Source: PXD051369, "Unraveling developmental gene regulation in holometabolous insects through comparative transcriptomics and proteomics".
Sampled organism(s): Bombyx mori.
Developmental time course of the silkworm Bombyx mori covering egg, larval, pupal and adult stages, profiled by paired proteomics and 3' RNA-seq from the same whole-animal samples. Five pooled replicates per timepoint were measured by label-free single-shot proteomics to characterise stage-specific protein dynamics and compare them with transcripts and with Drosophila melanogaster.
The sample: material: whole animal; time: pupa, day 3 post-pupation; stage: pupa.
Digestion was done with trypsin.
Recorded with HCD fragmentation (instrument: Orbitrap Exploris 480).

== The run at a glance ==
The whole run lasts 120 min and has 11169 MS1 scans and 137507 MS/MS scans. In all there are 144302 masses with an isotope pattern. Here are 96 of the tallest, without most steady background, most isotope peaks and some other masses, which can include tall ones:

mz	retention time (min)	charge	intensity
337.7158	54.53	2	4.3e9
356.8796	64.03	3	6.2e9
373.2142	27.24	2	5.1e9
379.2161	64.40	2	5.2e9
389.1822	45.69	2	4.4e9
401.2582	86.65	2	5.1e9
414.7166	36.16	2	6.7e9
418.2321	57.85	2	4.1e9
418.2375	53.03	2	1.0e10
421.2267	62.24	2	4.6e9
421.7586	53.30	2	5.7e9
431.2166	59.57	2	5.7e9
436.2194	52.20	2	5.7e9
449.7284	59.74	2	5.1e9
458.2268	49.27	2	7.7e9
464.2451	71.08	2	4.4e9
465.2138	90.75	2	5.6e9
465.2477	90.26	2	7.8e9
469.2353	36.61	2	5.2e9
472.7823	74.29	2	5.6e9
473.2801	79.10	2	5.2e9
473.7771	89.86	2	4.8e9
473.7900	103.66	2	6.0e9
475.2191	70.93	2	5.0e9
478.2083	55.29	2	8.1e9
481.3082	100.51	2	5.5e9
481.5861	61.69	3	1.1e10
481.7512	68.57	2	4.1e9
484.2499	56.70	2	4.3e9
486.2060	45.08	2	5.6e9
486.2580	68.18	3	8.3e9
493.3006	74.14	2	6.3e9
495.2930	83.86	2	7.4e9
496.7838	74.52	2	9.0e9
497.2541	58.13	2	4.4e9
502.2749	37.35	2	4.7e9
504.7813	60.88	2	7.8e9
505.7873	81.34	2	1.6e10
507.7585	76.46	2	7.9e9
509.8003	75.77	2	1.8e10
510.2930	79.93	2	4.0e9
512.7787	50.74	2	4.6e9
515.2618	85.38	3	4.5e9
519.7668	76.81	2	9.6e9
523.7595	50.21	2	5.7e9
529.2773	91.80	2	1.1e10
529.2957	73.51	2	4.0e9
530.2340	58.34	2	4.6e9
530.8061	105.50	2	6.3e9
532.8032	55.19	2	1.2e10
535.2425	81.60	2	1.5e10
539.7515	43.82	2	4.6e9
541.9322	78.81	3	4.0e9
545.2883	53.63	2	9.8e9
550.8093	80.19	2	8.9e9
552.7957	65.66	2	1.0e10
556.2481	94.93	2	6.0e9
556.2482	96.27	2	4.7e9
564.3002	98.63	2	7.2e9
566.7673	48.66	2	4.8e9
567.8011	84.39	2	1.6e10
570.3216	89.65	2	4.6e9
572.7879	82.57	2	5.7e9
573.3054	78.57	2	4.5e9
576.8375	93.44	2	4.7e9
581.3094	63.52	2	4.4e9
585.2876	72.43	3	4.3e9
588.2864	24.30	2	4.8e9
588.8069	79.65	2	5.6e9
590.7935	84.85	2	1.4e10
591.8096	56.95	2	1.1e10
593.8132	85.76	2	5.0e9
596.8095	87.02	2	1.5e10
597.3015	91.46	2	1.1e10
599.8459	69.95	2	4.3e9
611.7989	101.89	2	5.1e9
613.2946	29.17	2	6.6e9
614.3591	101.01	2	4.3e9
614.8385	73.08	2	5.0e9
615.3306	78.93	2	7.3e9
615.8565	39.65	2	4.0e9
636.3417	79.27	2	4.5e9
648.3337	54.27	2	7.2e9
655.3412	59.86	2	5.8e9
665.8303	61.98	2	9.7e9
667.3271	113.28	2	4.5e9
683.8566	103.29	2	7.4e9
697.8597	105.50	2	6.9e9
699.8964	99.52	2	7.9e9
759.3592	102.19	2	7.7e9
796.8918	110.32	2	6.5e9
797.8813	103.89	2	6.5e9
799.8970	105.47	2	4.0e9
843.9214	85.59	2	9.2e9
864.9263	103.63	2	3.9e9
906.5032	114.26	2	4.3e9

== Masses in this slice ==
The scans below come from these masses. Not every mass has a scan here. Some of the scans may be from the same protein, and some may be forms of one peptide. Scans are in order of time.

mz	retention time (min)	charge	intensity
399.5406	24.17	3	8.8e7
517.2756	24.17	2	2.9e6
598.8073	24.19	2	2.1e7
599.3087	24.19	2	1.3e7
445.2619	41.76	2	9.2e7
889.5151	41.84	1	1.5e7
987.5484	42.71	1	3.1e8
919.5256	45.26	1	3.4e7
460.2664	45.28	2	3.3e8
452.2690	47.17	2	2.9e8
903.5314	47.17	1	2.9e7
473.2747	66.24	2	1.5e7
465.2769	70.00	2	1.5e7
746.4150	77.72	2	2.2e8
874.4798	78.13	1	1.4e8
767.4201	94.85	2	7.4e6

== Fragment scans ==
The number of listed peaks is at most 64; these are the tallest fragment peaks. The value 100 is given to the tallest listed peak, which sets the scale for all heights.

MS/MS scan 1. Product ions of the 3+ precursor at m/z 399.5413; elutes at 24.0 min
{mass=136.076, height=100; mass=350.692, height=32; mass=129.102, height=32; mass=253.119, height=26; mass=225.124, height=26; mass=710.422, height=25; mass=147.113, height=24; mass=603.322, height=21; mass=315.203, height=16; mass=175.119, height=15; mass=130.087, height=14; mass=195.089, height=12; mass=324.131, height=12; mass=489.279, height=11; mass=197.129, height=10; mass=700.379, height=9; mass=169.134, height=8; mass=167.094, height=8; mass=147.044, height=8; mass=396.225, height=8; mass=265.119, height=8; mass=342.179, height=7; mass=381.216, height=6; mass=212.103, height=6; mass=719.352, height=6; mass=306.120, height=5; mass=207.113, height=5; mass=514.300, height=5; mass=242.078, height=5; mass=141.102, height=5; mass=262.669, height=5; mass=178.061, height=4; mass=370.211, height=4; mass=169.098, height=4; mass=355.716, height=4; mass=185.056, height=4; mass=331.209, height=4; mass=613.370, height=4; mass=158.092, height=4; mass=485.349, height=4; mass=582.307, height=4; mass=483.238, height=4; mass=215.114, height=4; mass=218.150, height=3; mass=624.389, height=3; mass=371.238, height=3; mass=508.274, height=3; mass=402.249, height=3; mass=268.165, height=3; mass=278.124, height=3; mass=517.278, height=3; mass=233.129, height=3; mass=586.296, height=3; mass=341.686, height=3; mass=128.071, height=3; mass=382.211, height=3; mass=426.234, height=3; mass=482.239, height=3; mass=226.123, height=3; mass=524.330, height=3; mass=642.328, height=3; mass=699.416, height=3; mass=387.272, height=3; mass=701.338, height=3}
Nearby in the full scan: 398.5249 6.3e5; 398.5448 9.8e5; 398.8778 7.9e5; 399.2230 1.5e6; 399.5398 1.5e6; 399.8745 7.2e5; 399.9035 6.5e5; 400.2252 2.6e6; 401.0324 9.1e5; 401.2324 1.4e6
First choice: YEGHPVAQPAK
ID confidence: 99%
Annotation: 129.102: y1-H2O; 130.087: y1-NH3; 136.076: immonium Y; 147.113: y1; 218.150: y2; 265.119: a2; 268.165: internal PVA; 306.120: internal EGH-H2O; 315.203: y3; 324.131: internal EGH; 355.716: y7 2+; 396.225: internal PVAQ; 426.234: y4-NH3; 508.274: y10-H2O 2+; 514.300: y5; 517.278: y10 2+; 613.370: y6; 710.422: y7
Further peaks fit a co-eluting peptide: VPNSAVGR, 2+, precursor 400.23. Ions: 175.119: y1; 197.129: b2; 331.209: y3; 402.249: y4; 489.279: y5; 603.322: y6; 700.379: y7

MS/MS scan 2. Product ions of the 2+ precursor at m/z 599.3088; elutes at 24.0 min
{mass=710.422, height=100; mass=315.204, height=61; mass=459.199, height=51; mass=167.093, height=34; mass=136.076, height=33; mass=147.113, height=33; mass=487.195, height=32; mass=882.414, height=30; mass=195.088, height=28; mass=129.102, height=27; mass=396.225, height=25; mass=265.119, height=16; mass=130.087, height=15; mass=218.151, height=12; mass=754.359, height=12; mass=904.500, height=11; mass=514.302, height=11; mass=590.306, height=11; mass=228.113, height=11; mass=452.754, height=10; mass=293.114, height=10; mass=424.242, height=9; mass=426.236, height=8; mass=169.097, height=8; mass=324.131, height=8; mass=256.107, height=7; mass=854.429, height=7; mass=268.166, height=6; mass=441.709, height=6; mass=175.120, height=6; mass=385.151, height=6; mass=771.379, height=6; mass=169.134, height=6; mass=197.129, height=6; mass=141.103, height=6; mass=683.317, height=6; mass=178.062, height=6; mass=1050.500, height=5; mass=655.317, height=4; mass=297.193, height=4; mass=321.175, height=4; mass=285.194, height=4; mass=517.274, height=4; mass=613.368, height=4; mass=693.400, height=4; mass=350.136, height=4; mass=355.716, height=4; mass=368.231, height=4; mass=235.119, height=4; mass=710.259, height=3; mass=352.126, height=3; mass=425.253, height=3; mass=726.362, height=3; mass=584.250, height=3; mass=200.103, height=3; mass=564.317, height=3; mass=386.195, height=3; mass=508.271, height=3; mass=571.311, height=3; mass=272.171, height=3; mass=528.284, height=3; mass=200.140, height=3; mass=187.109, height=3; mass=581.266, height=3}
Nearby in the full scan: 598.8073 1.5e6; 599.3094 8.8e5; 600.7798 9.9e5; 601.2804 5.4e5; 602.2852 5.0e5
First choice: YEGHPVAQPAK isolated at M+1
ID confidence: 99%
Annotation: 129.102: y1-H2O; 130.087: y1-NH3; 136.076: immonium Y; 141.103: internal PA-CO; 147.113: y1; 167.093: internal GH-CO; 169.097: internal PA; 169.134: internal PV-CO; 195.088: internal GH; 197.129: internal PV; 200.103: internal AQ; 200.140: y2-H2O; 218.151: y2; 235.119: internal HP; 265.119: a2; 268.166: internal PVA; 293.114: b2; 297.193: y3-H2O; 315.204: y3; 324.131: internal EGH; 350.136: b3; 355.716: y7 2+; 396.225: internal PVAQ; 424.242: y8 2+; 425.253: y4-H2O; 426.236: y4-NH3; 441.709: b8 2+; 452.754: y9 2+; 459.199: a4; 487.195: b4; 508.271: y10-H2O 2+; 514.302: y5; 517.274: y10 2+; 564.317: internal PVAQPA; 584.250: b5; 613.368: y6; 655.317: a6; 683.317: b6; 693.400: y7-NH3; 710.422: y7; 726.362: a7; 754.359: b7; 882.414: b8; 904.500: y9; 1050.500: b10

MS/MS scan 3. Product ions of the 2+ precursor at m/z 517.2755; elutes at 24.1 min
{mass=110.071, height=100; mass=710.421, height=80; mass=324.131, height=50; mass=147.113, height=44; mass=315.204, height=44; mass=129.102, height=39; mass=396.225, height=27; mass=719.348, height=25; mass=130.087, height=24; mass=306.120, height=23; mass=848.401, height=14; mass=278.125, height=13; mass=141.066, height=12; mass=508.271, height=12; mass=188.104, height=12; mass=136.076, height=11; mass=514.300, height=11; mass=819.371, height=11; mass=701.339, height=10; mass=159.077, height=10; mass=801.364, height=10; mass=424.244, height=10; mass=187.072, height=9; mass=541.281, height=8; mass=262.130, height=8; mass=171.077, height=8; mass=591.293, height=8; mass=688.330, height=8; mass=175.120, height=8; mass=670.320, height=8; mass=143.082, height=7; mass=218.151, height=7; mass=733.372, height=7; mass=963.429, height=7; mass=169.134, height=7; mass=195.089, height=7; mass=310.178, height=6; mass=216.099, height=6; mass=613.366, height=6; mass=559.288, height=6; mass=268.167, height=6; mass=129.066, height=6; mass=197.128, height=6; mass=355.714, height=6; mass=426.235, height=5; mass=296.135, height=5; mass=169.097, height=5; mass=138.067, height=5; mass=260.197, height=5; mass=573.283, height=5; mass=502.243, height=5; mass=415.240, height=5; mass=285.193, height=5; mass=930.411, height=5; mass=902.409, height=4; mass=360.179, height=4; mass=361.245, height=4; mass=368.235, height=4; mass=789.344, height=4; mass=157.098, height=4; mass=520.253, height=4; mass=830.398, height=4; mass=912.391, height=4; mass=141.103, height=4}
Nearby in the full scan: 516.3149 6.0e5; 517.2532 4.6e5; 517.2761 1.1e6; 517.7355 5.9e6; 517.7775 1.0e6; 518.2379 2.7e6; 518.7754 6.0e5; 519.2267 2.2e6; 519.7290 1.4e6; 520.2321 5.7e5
Compared with scan 1, the neutral mass is about 163.07 Da lighter. The two peak together, so the shorter may have broken off the longer in the ion source. The peaks in common include scan 1's y1, y2, y3, y5, y6, y7 and y7 2+.
First choice: EGHPVAQPAK
ID confidence: 99%
Annotation: 110.071: immonium H; 129.102: y1-H2O; 130.087: y1-NH3; 141.103: internal PA-CO; 147.113: y1; 159.077: a2; 169.097: internal PA; 169.134: internal PV-CO; 187.072: b2; 195.089: internal GH; 197.128: internal PV; 218.151: y2; 268.167: internal PVA; 296.135: a3; 306.120: b3-H2O; 315.204: y3; 324.131: b3; 355.714: y7 2+; 360.179: b7 2+; 396.225: internal PVAQ; 424.244: y8 2+; 426.235: y4-NH3; 502.243: b5-H2O; 508.271: precursor-H2O 2+; 514.300: y5; 520.253: b5; 573.283: b6-H2O; 591.293: b6; 613.366: y6; 701.339: b7-H2O; 710.421: y7; 719.348: b7

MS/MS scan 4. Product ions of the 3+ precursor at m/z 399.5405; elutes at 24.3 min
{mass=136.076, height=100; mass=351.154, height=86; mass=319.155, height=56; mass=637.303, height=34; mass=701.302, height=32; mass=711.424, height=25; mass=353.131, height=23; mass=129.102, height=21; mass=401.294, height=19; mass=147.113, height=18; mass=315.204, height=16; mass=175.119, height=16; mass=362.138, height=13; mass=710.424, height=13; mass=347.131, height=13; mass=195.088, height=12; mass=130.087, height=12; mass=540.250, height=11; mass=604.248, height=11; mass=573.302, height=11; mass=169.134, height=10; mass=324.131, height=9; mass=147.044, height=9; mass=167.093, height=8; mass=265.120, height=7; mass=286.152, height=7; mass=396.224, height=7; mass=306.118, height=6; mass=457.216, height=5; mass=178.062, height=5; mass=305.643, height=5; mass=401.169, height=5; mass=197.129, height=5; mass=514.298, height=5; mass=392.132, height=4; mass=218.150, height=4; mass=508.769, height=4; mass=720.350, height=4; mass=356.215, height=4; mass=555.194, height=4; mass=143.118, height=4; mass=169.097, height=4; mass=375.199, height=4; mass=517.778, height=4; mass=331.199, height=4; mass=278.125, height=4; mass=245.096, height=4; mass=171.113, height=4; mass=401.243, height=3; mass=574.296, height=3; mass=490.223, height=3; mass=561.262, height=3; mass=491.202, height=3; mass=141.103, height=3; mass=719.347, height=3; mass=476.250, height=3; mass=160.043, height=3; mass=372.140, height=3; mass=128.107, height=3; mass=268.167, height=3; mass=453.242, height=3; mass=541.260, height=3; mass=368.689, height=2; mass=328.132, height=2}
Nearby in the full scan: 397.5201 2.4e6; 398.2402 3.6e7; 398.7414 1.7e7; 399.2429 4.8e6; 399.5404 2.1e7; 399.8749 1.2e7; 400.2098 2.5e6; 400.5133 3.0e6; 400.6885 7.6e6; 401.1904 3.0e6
The same precursor as scan 1 and at about the same time. Shared peaks include that scan's y1, y2, y3, y5 and y7.
First choice: YEGHPVAQPAK
ID confidence: 98%
Annotation: 129.102: y1-H2O; 130.087: y1-NH3; 136.076: immonium Y; 147.113: y1; 218.150: y2; 265.120: a2; 268.167: internal PVA; 306.118: internal EGH-H2O; 315.204: y3; 324.131: internal EGH; 396.224: internal PVAQ; 508.769: y10-NH3 2+; 514.298: y5; 710.424: y7

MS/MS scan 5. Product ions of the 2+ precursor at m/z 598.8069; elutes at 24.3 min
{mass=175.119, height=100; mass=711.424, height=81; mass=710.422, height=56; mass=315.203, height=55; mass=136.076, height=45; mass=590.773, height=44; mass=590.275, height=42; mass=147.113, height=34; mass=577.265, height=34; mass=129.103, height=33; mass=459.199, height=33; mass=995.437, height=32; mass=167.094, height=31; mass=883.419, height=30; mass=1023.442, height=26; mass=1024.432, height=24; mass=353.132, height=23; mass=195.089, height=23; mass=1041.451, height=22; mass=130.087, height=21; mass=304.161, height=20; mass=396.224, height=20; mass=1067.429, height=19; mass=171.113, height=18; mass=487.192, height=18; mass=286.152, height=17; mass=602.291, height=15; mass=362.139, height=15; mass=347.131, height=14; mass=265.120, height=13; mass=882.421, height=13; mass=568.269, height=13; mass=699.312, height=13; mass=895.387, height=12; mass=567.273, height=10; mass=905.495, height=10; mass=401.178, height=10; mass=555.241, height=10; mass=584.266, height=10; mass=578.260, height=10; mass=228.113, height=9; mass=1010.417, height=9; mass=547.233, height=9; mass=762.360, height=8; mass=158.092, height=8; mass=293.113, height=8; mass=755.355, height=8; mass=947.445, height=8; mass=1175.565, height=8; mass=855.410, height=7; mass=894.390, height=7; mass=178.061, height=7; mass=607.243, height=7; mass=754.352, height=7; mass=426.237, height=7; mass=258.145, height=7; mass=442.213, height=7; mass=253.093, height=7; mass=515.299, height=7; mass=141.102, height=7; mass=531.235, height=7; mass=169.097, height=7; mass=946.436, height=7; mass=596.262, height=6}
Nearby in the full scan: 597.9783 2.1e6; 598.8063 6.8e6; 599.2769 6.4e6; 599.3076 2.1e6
Same neutral mass as scan 4, in a different charge state and at about the same time. Shared peaks include that scan's y1, y3 and y7.
First choice: YEGHPVAQPAK
ID confidence: 99%
Annotation: 129.103: y1-H2O; 130.087: y1-NH3; 136.076: immonium Y; 147.113: y1; 265.120: a2; 293.113: b2; 315.203: y3; 396.224: internal PVAQ; 426.237: y4-NH3; 459.199: a4; 487.192: b4; 710.422: y7; 754.352: b7; 882.421: b8

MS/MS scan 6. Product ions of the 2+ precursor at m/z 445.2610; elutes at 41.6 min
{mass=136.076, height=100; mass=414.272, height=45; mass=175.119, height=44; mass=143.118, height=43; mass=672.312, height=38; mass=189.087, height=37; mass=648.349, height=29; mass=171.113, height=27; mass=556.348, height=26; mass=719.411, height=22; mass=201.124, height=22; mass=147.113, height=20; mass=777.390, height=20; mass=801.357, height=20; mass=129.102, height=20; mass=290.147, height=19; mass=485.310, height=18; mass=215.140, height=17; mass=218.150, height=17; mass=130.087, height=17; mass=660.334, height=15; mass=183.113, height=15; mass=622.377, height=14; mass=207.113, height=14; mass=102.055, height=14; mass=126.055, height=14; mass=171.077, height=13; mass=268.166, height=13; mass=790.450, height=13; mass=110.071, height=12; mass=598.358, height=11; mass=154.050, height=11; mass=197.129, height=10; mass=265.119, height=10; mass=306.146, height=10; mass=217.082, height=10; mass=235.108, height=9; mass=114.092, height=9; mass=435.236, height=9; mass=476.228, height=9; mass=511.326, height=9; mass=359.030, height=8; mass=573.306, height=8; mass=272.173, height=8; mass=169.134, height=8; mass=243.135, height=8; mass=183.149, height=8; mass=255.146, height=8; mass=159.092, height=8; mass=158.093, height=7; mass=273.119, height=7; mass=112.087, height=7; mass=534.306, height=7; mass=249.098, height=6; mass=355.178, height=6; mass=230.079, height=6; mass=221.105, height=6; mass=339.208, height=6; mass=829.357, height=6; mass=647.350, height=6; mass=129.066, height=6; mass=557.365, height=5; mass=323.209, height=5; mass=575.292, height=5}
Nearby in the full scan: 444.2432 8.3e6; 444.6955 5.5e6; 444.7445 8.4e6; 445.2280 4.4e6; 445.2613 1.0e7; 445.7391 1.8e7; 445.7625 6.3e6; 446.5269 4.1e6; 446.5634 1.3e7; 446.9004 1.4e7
First choice: VAYAAPVAK
ID confidence: 99%
Annotation: 129.102: y1-H2O; 130.087: y1-NH3; 136.076: immonium Y; 143.118: a2; 147.113: y1; 171.113: b2; 201.124: y2-NH3; 218.150: y2; 268.166: internal APV; 306.146: internal AYA; 414.272: y4; 485.310: y5; 556.348: y6; 573.306: b6; 719.411: y7; 790.450: y8

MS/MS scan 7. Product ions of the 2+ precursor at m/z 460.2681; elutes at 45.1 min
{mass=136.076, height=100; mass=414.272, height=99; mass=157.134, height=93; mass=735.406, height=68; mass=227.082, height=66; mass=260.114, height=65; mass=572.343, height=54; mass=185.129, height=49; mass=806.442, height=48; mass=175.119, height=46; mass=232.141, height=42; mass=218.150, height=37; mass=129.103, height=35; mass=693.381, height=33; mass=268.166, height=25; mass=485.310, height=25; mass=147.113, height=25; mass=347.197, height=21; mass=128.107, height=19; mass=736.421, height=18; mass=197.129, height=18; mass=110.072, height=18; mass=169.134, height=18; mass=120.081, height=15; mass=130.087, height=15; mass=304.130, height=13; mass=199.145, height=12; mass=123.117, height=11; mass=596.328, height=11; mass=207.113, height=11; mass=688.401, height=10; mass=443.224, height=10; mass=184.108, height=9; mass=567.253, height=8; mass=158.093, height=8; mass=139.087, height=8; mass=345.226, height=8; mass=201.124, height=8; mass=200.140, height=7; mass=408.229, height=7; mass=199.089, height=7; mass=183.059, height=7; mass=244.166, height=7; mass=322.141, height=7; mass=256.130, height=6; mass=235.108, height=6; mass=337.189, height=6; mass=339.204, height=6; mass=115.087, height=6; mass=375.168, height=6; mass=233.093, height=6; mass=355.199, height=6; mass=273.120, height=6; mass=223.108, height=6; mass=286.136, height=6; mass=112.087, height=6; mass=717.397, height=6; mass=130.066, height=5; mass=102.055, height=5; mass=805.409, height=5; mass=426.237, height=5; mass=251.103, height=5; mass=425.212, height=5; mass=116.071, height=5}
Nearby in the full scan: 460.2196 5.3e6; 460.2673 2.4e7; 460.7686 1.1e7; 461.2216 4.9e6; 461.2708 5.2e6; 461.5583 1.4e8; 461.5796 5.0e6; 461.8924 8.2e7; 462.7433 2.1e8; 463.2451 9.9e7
First choice: IAYSAPVAK
ID confidence: 99%
Annotation: 129.103: y1-H2O; 130.087: y1-NH3; 136.076: immonium Y; 147.113: y1; 157.134: a2; 169.134: internal PV-CO; 185.129: b2; 197.129: internal PV; 200.140: y2-H2O; 201.124: y2-NH3; 207.113: internal AY-CO; 218.150: y2; 223.108: internal YS-CO; 233.093: internal YS-H2O; 235.108: internal AY; 251.103: internal YS; 256.130: internal SAP; 268.166: internal APV; 304.130: internal AYS-H2O; 322.141: internal AYS; 339.204: internal APVA; 355.199: internal SAPV; 414.272: y4; 485.310: y5; 572.343: y6; 717.397: y7-H2O; 735.406: y7; 806.442: y8

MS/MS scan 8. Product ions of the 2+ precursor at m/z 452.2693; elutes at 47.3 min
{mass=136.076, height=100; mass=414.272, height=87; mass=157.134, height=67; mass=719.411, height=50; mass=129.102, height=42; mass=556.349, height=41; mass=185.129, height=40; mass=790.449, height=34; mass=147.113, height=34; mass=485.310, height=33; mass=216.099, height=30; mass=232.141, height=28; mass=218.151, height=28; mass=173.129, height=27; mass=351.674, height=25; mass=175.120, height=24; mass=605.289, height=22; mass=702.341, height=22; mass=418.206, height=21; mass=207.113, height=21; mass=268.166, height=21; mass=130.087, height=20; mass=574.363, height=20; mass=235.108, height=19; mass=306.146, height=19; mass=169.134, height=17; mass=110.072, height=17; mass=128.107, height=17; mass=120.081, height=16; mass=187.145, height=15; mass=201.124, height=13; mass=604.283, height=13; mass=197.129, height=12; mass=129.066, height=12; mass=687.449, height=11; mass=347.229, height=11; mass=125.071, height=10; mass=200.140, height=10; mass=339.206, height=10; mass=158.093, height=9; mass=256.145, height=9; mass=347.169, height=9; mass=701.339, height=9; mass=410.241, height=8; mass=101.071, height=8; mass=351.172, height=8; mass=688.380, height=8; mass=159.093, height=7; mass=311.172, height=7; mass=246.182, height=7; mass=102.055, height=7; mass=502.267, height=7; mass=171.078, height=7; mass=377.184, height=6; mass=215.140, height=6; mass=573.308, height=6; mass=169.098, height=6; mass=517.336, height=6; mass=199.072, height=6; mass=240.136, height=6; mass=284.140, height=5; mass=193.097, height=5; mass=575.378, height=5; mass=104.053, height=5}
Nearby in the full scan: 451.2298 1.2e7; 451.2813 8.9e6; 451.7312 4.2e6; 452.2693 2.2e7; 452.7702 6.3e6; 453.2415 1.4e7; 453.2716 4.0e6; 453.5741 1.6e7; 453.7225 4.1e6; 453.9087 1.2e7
First choice: IAYAAPVAK
ID confidence: 99%
Annotation: 129.102: y1-H2O; 130.087: y1-NH3; 136.076: immonium Y; 147.113: y1; 157.134: a2; 169.098: internal AP; 169.134: internal PV-CO; 185.129: b2; 197.129: internal PV; 200.140: y2-H2O; 201.124: y2-NH3; 207.113: internal AY-CO; 218.151: y2; 235.108: internal AY; 240.136: internal AAP; 268.166: internal APV; 306.146: internal AYA; 339.206: internal AAPV; 377.184: internal AYAA; 414.272: y4; 485.310: y5; 556.349: y6; 719.411: y7; 790.449: y8

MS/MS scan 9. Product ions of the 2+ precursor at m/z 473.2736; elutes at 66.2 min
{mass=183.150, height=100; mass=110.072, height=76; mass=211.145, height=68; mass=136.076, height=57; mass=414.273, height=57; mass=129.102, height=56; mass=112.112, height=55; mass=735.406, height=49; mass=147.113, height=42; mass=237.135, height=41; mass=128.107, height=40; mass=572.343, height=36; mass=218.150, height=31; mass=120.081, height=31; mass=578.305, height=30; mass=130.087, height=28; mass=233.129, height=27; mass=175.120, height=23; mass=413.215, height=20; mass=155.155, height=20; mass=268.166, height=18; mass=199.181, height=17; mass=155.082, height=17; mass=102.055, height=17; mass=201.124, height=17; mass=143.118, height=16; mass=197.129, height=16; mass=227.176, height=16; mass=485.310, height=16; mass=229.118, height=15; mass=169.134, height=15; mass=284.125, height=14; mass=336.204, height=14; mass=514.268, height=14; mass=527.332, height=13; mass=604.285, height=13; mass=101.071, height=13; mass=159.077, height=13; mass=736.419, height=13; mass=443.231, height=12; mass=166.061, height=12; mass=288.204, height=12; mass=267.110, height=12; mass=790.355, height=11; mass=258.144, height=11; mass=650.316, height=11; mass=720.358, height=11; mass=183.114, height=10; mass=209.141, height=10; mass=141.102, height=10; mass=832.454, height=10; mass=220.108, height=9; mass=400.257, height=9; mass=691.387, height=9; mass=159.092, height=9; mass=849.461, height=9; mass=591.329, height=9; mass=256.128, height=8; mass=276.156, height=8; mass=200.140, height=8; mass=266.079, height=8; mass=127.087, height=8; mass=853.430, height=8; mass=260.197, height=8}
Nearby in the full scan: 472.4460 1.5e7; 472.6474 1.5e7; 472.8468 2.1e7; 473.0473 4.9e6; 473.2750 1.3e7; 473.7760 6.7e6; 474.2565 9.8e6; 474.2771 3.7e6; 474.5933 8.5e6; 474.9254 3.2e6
Compared with scan 7, the neutral mass is about 26.01 Da heavier. The peaks in common include scan 7's y1, y2, y4, y5, y6 and y7. Shifted by that mass: that scan's b2 to 211.145.
First choice: [Delta:H(2)C(2)]-IAYSAPVAK
ID confidence: 80%
Other contenders: another sequence or form [20%]
Annotation: 112.112: a1; 129.102: y1-H2O; 130.087: y1-NH3; 136.076: immonium Y; 147.113: y1; 159.077: internal SA; 169.134: internal PV-CO; 183.150: a2; 197.129: internal PV; 200.140: y2-H2O; 201.124: y2-NH3; 211.145: b2; 218.150: y2; 256.128: internal SAP; 268.166: internal APV; 414.273: y4; 443.231: b4-H2O; 485.310: y5; 514.268: b5-H2O; 572.343: y6; 735.406: y7

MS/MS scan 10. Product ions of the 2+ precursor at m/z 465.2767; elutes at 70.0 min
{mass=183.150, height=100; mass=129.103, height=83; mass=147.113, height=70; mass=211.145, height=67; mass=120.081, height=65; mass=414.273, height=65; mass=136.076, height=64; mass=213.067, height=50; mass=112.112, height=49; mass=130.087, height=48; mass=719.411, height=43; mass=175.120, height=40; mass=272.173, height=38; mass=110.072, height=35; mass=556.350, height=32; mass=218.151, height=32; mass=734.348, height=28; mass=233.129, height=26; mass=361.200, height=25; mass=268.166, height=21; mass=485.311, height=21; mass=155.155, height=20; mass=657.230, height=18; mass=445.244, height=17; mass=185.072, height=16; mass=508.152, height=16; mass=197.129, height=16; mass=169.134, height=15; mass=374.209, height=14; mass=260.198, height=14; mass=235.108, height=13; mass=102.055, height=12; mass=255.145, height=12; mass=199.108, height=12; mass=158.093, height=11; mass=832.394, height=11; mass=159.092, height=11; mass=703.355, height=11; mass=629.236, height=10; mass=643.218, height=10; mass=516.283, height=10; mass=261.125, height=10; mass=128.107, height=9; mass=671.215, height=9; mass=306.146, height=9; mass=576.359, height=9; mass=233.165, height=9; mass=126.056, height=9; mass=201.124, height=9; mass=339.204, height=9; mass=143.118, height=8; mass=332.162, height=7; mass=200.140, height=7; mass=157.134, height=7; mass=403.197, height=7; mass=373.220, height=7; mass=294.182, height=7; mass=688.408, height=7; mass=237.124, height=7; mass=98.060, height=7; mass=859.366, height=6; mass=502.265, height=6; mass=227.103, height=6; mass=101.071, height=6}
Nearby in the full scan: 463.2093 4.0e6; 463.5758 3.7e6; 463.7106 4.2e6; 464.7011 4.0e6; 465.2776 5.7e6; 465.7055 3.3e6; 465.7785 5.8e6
Relative to scan 8, this peptide measures about 26.01 Da heavier. The peaks in common include scan 8's y1, y2, y4, y5, y6 and y7. Moved by the same mass: that scan's b2 to 211.145.
First choice: [Delta:H(2)C(2)]-IAYAAPVAK
ID confidence: 90%
Annotation: 112.112: a1; 129.103: y1-H2O; 130.087: y1-NH3; 136.076: immonium Y; 147.113: y1; 169.134: internal PV-CO; 183.150: a2; 197.129: internal PV; 200.140: y2-H2O; 201.124: y2-NH3; 211.145: b2; 218.151: y2; 235.108: internal AY; 268.166: internal APV; 306.146: internal AYA; 339.204: internal AAPV; 374.209: b3; 403.197: internal YAAP; 414.273: y4; 445.244: b4; 485.311: y5; 516.283: b5; 556.350: y6; 719.411: y7

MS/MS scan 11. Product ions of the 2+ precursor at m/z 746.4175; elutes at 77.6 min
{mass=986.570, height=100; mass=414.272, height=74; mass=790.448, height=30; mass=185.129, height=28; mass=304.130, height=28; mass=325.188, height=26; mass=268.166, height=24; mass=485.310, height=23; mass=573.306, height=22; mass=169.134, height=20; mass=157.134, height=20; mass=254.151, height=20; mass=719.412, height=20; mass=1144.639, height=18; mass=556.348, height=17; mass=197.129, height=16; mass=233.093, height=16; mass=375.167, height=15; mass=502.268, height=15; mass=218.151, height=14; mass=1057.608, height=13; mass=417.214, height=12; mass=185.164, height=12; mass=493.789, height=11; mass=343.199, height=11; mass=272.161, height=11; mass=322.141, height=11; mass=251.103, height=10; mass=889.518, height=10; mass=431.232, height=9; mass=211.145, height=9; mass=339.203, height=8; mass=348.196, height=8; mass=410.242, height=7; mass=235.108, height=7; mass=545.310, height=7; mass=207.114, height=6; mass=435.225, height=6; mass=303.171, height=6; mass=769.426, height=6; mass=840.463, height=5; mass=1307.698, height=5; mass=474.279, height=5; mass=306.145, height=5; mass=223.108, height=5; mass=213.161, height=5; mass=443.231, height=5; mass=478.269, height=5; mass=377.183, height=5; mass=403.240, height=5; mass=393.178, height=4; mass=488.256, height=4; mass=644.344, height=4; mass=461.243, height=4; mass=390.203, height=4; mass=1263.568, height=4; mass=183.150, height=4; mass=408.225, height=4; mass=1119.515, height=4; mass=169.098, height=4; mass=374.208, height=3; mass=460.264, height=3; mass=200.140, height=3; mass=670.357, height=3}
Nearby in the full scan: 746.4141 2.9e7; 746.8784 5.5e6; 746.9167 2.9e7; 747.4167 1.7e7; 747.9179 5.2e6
Compared with scan 6, the neutral mass is about 602.31 Da heavier. Recurring here: that scan's y2, y4, y5, y6, y7 and y8.
First choice: LAYSAPVAYAAPVAK
ID confidence: 99%
Annotation: 157.134: a2; 169.098: internal AP; 169.134: internal PV-CO; 185.129: b2; 197.129: internal PV; 200.140: y2-H2O; 207.114: internal AY-CO; 218.151: y2; 223.108: internal YS-CO; 233.093: internal YS-H2O; 235.108: internal AY; 251.103: internal YS; 268.166: internal APV; 304.130: internal AYS-H2O; 306.145: internal AYA; 322.141: internal AYS; 339.203: internal APVA; 348.196: b3; 377.183: internal AYAA; 393.178: internal AYSA; 414.272: y4; 417.214: b4-H2O; 431.232: internal PVAY; 435.225: b4; 485.310: y5; 488.256: b5-H2O; 493.789: y10 2+; 502.268: internal PVAYA; 556.348: y6; 573.306: internal PVAYAA; 719.412: y7; 790.448: y8; 889.518: y9; 986.570: y10; 1057.608: y11; 1144.639: y12; 1307.698: y13

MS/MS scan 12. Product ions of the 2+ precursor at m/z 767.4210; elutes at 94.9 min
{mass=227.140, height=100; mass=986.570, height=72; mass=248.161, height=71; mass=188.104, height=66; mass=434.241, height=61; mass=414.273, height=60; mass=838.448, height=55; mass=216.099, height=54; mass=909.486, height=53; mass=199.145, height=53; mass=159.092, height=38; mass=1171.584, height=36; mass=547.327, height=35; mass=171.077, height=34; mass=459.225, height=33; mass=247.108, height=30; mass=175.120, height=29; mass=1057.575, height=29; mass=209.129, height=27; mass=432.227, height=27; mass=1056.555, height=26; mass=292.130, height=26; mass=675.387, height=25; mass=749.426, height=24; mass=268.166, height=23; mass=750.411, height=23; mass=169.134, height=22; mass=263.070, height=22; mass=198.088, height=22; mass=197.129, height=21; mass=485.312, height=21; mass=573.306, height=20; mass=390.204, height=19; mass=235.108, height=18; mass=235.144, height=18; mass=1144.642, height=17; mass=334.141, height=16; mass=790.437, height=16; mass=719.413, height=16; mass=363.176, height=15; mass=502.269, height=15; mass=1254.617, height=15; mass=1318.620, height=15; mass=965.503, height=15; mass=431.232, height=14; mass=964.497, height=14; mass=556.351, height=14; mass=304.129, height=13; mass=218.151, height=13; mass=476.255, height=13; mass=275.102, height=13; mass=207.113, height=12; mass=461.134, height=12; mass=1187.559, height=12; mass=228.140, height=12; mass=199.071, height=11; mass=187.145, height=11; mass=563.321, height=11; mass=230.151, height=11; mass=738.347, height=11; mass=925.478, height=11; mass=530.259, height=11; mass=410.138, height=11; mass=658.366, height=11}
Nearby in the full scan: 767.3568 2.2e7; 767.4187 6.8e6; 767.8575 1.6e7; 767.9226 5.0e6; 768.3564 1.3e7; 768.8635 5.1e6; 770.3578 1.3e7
Against scan 11, this peptide measures about 42.01 Da heavier. Shared peaks include that scan's y2, y4, y5, y6, y7, y10 and y12. Shifted by that mass: scan 11's b2 to 227.140, b3 to 390.204.
First choice: [Acetyl]-LAYSAPVAYAAPVAK
ID confidence: 80%
Other contenders: another sequence or form [20%]
Annotation: 199.145: a2; 209.129: b2-H2O; 218.151: y2; 227.140: b2; 268.166: internal APV; 390.204: b3; 414.273: y4; 431.232: internal PVAY; 459.225: b4-H2O; 485.312: y5; 502.269: internal PVAYA; 530.259: b5-H2O; 556.351: y6; 573.306: internal PVAYAA; 719.413: y7; 986.570: y10; 1144.642: y12

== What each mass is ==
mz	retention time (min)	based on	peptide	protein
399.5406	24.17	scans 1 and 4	YEGHPVAQPAK	BmorCPR75
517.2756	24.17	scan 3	EGHPVAQPAK	BmorCPR75
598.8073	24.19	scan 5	YEGHPVAQPAK	BmorCPR75
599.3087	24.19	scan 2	YEGHPVAQPAK isolated at M+1	BmorCPR75
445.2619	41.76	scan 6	VAYAAPVAK	BmorCPR75
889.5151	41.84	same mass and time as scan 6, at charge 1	VAYAAPVAK	BmorCPR75
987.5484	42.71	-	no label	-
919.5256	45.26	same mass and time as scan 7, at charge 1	IAYSAPVAK	BmorCPR75
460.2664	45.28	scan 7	IAYSAPVAK	BmorCPR75
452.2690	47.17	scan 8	IAYAAPVAK	BmorCPR75
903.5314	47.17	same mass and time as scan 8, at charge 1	IAYAAPVAK	BmorCPR75
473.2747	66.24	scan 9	[Delta:H(2)C(2)]-IAYSAPVAK (uncertain)	BmorCPR75, if the peptide is right
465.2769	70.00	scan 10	[Delta:H(2)C(2)]-IAYAAPVAK	BmorCPR75
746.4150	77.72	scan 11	LAYSAPVAYAAPVAK	BmorCPR75
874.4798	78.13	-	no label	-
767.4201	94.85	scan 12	[Acetyl]-LAYSAPVAYAAPVAK (uncertain)	BmorCPR75, if the peptide is right

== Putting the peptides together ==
- Scans 1, 2, 3, 4, 5, 6, 7, 8, 10 and 11: 6 peptides of Putative cuticle protein (BmorCPR75, C0H6R7). These scans cover residues 90-133 of its 173 residues. Scans 9 and 12 may belong here too.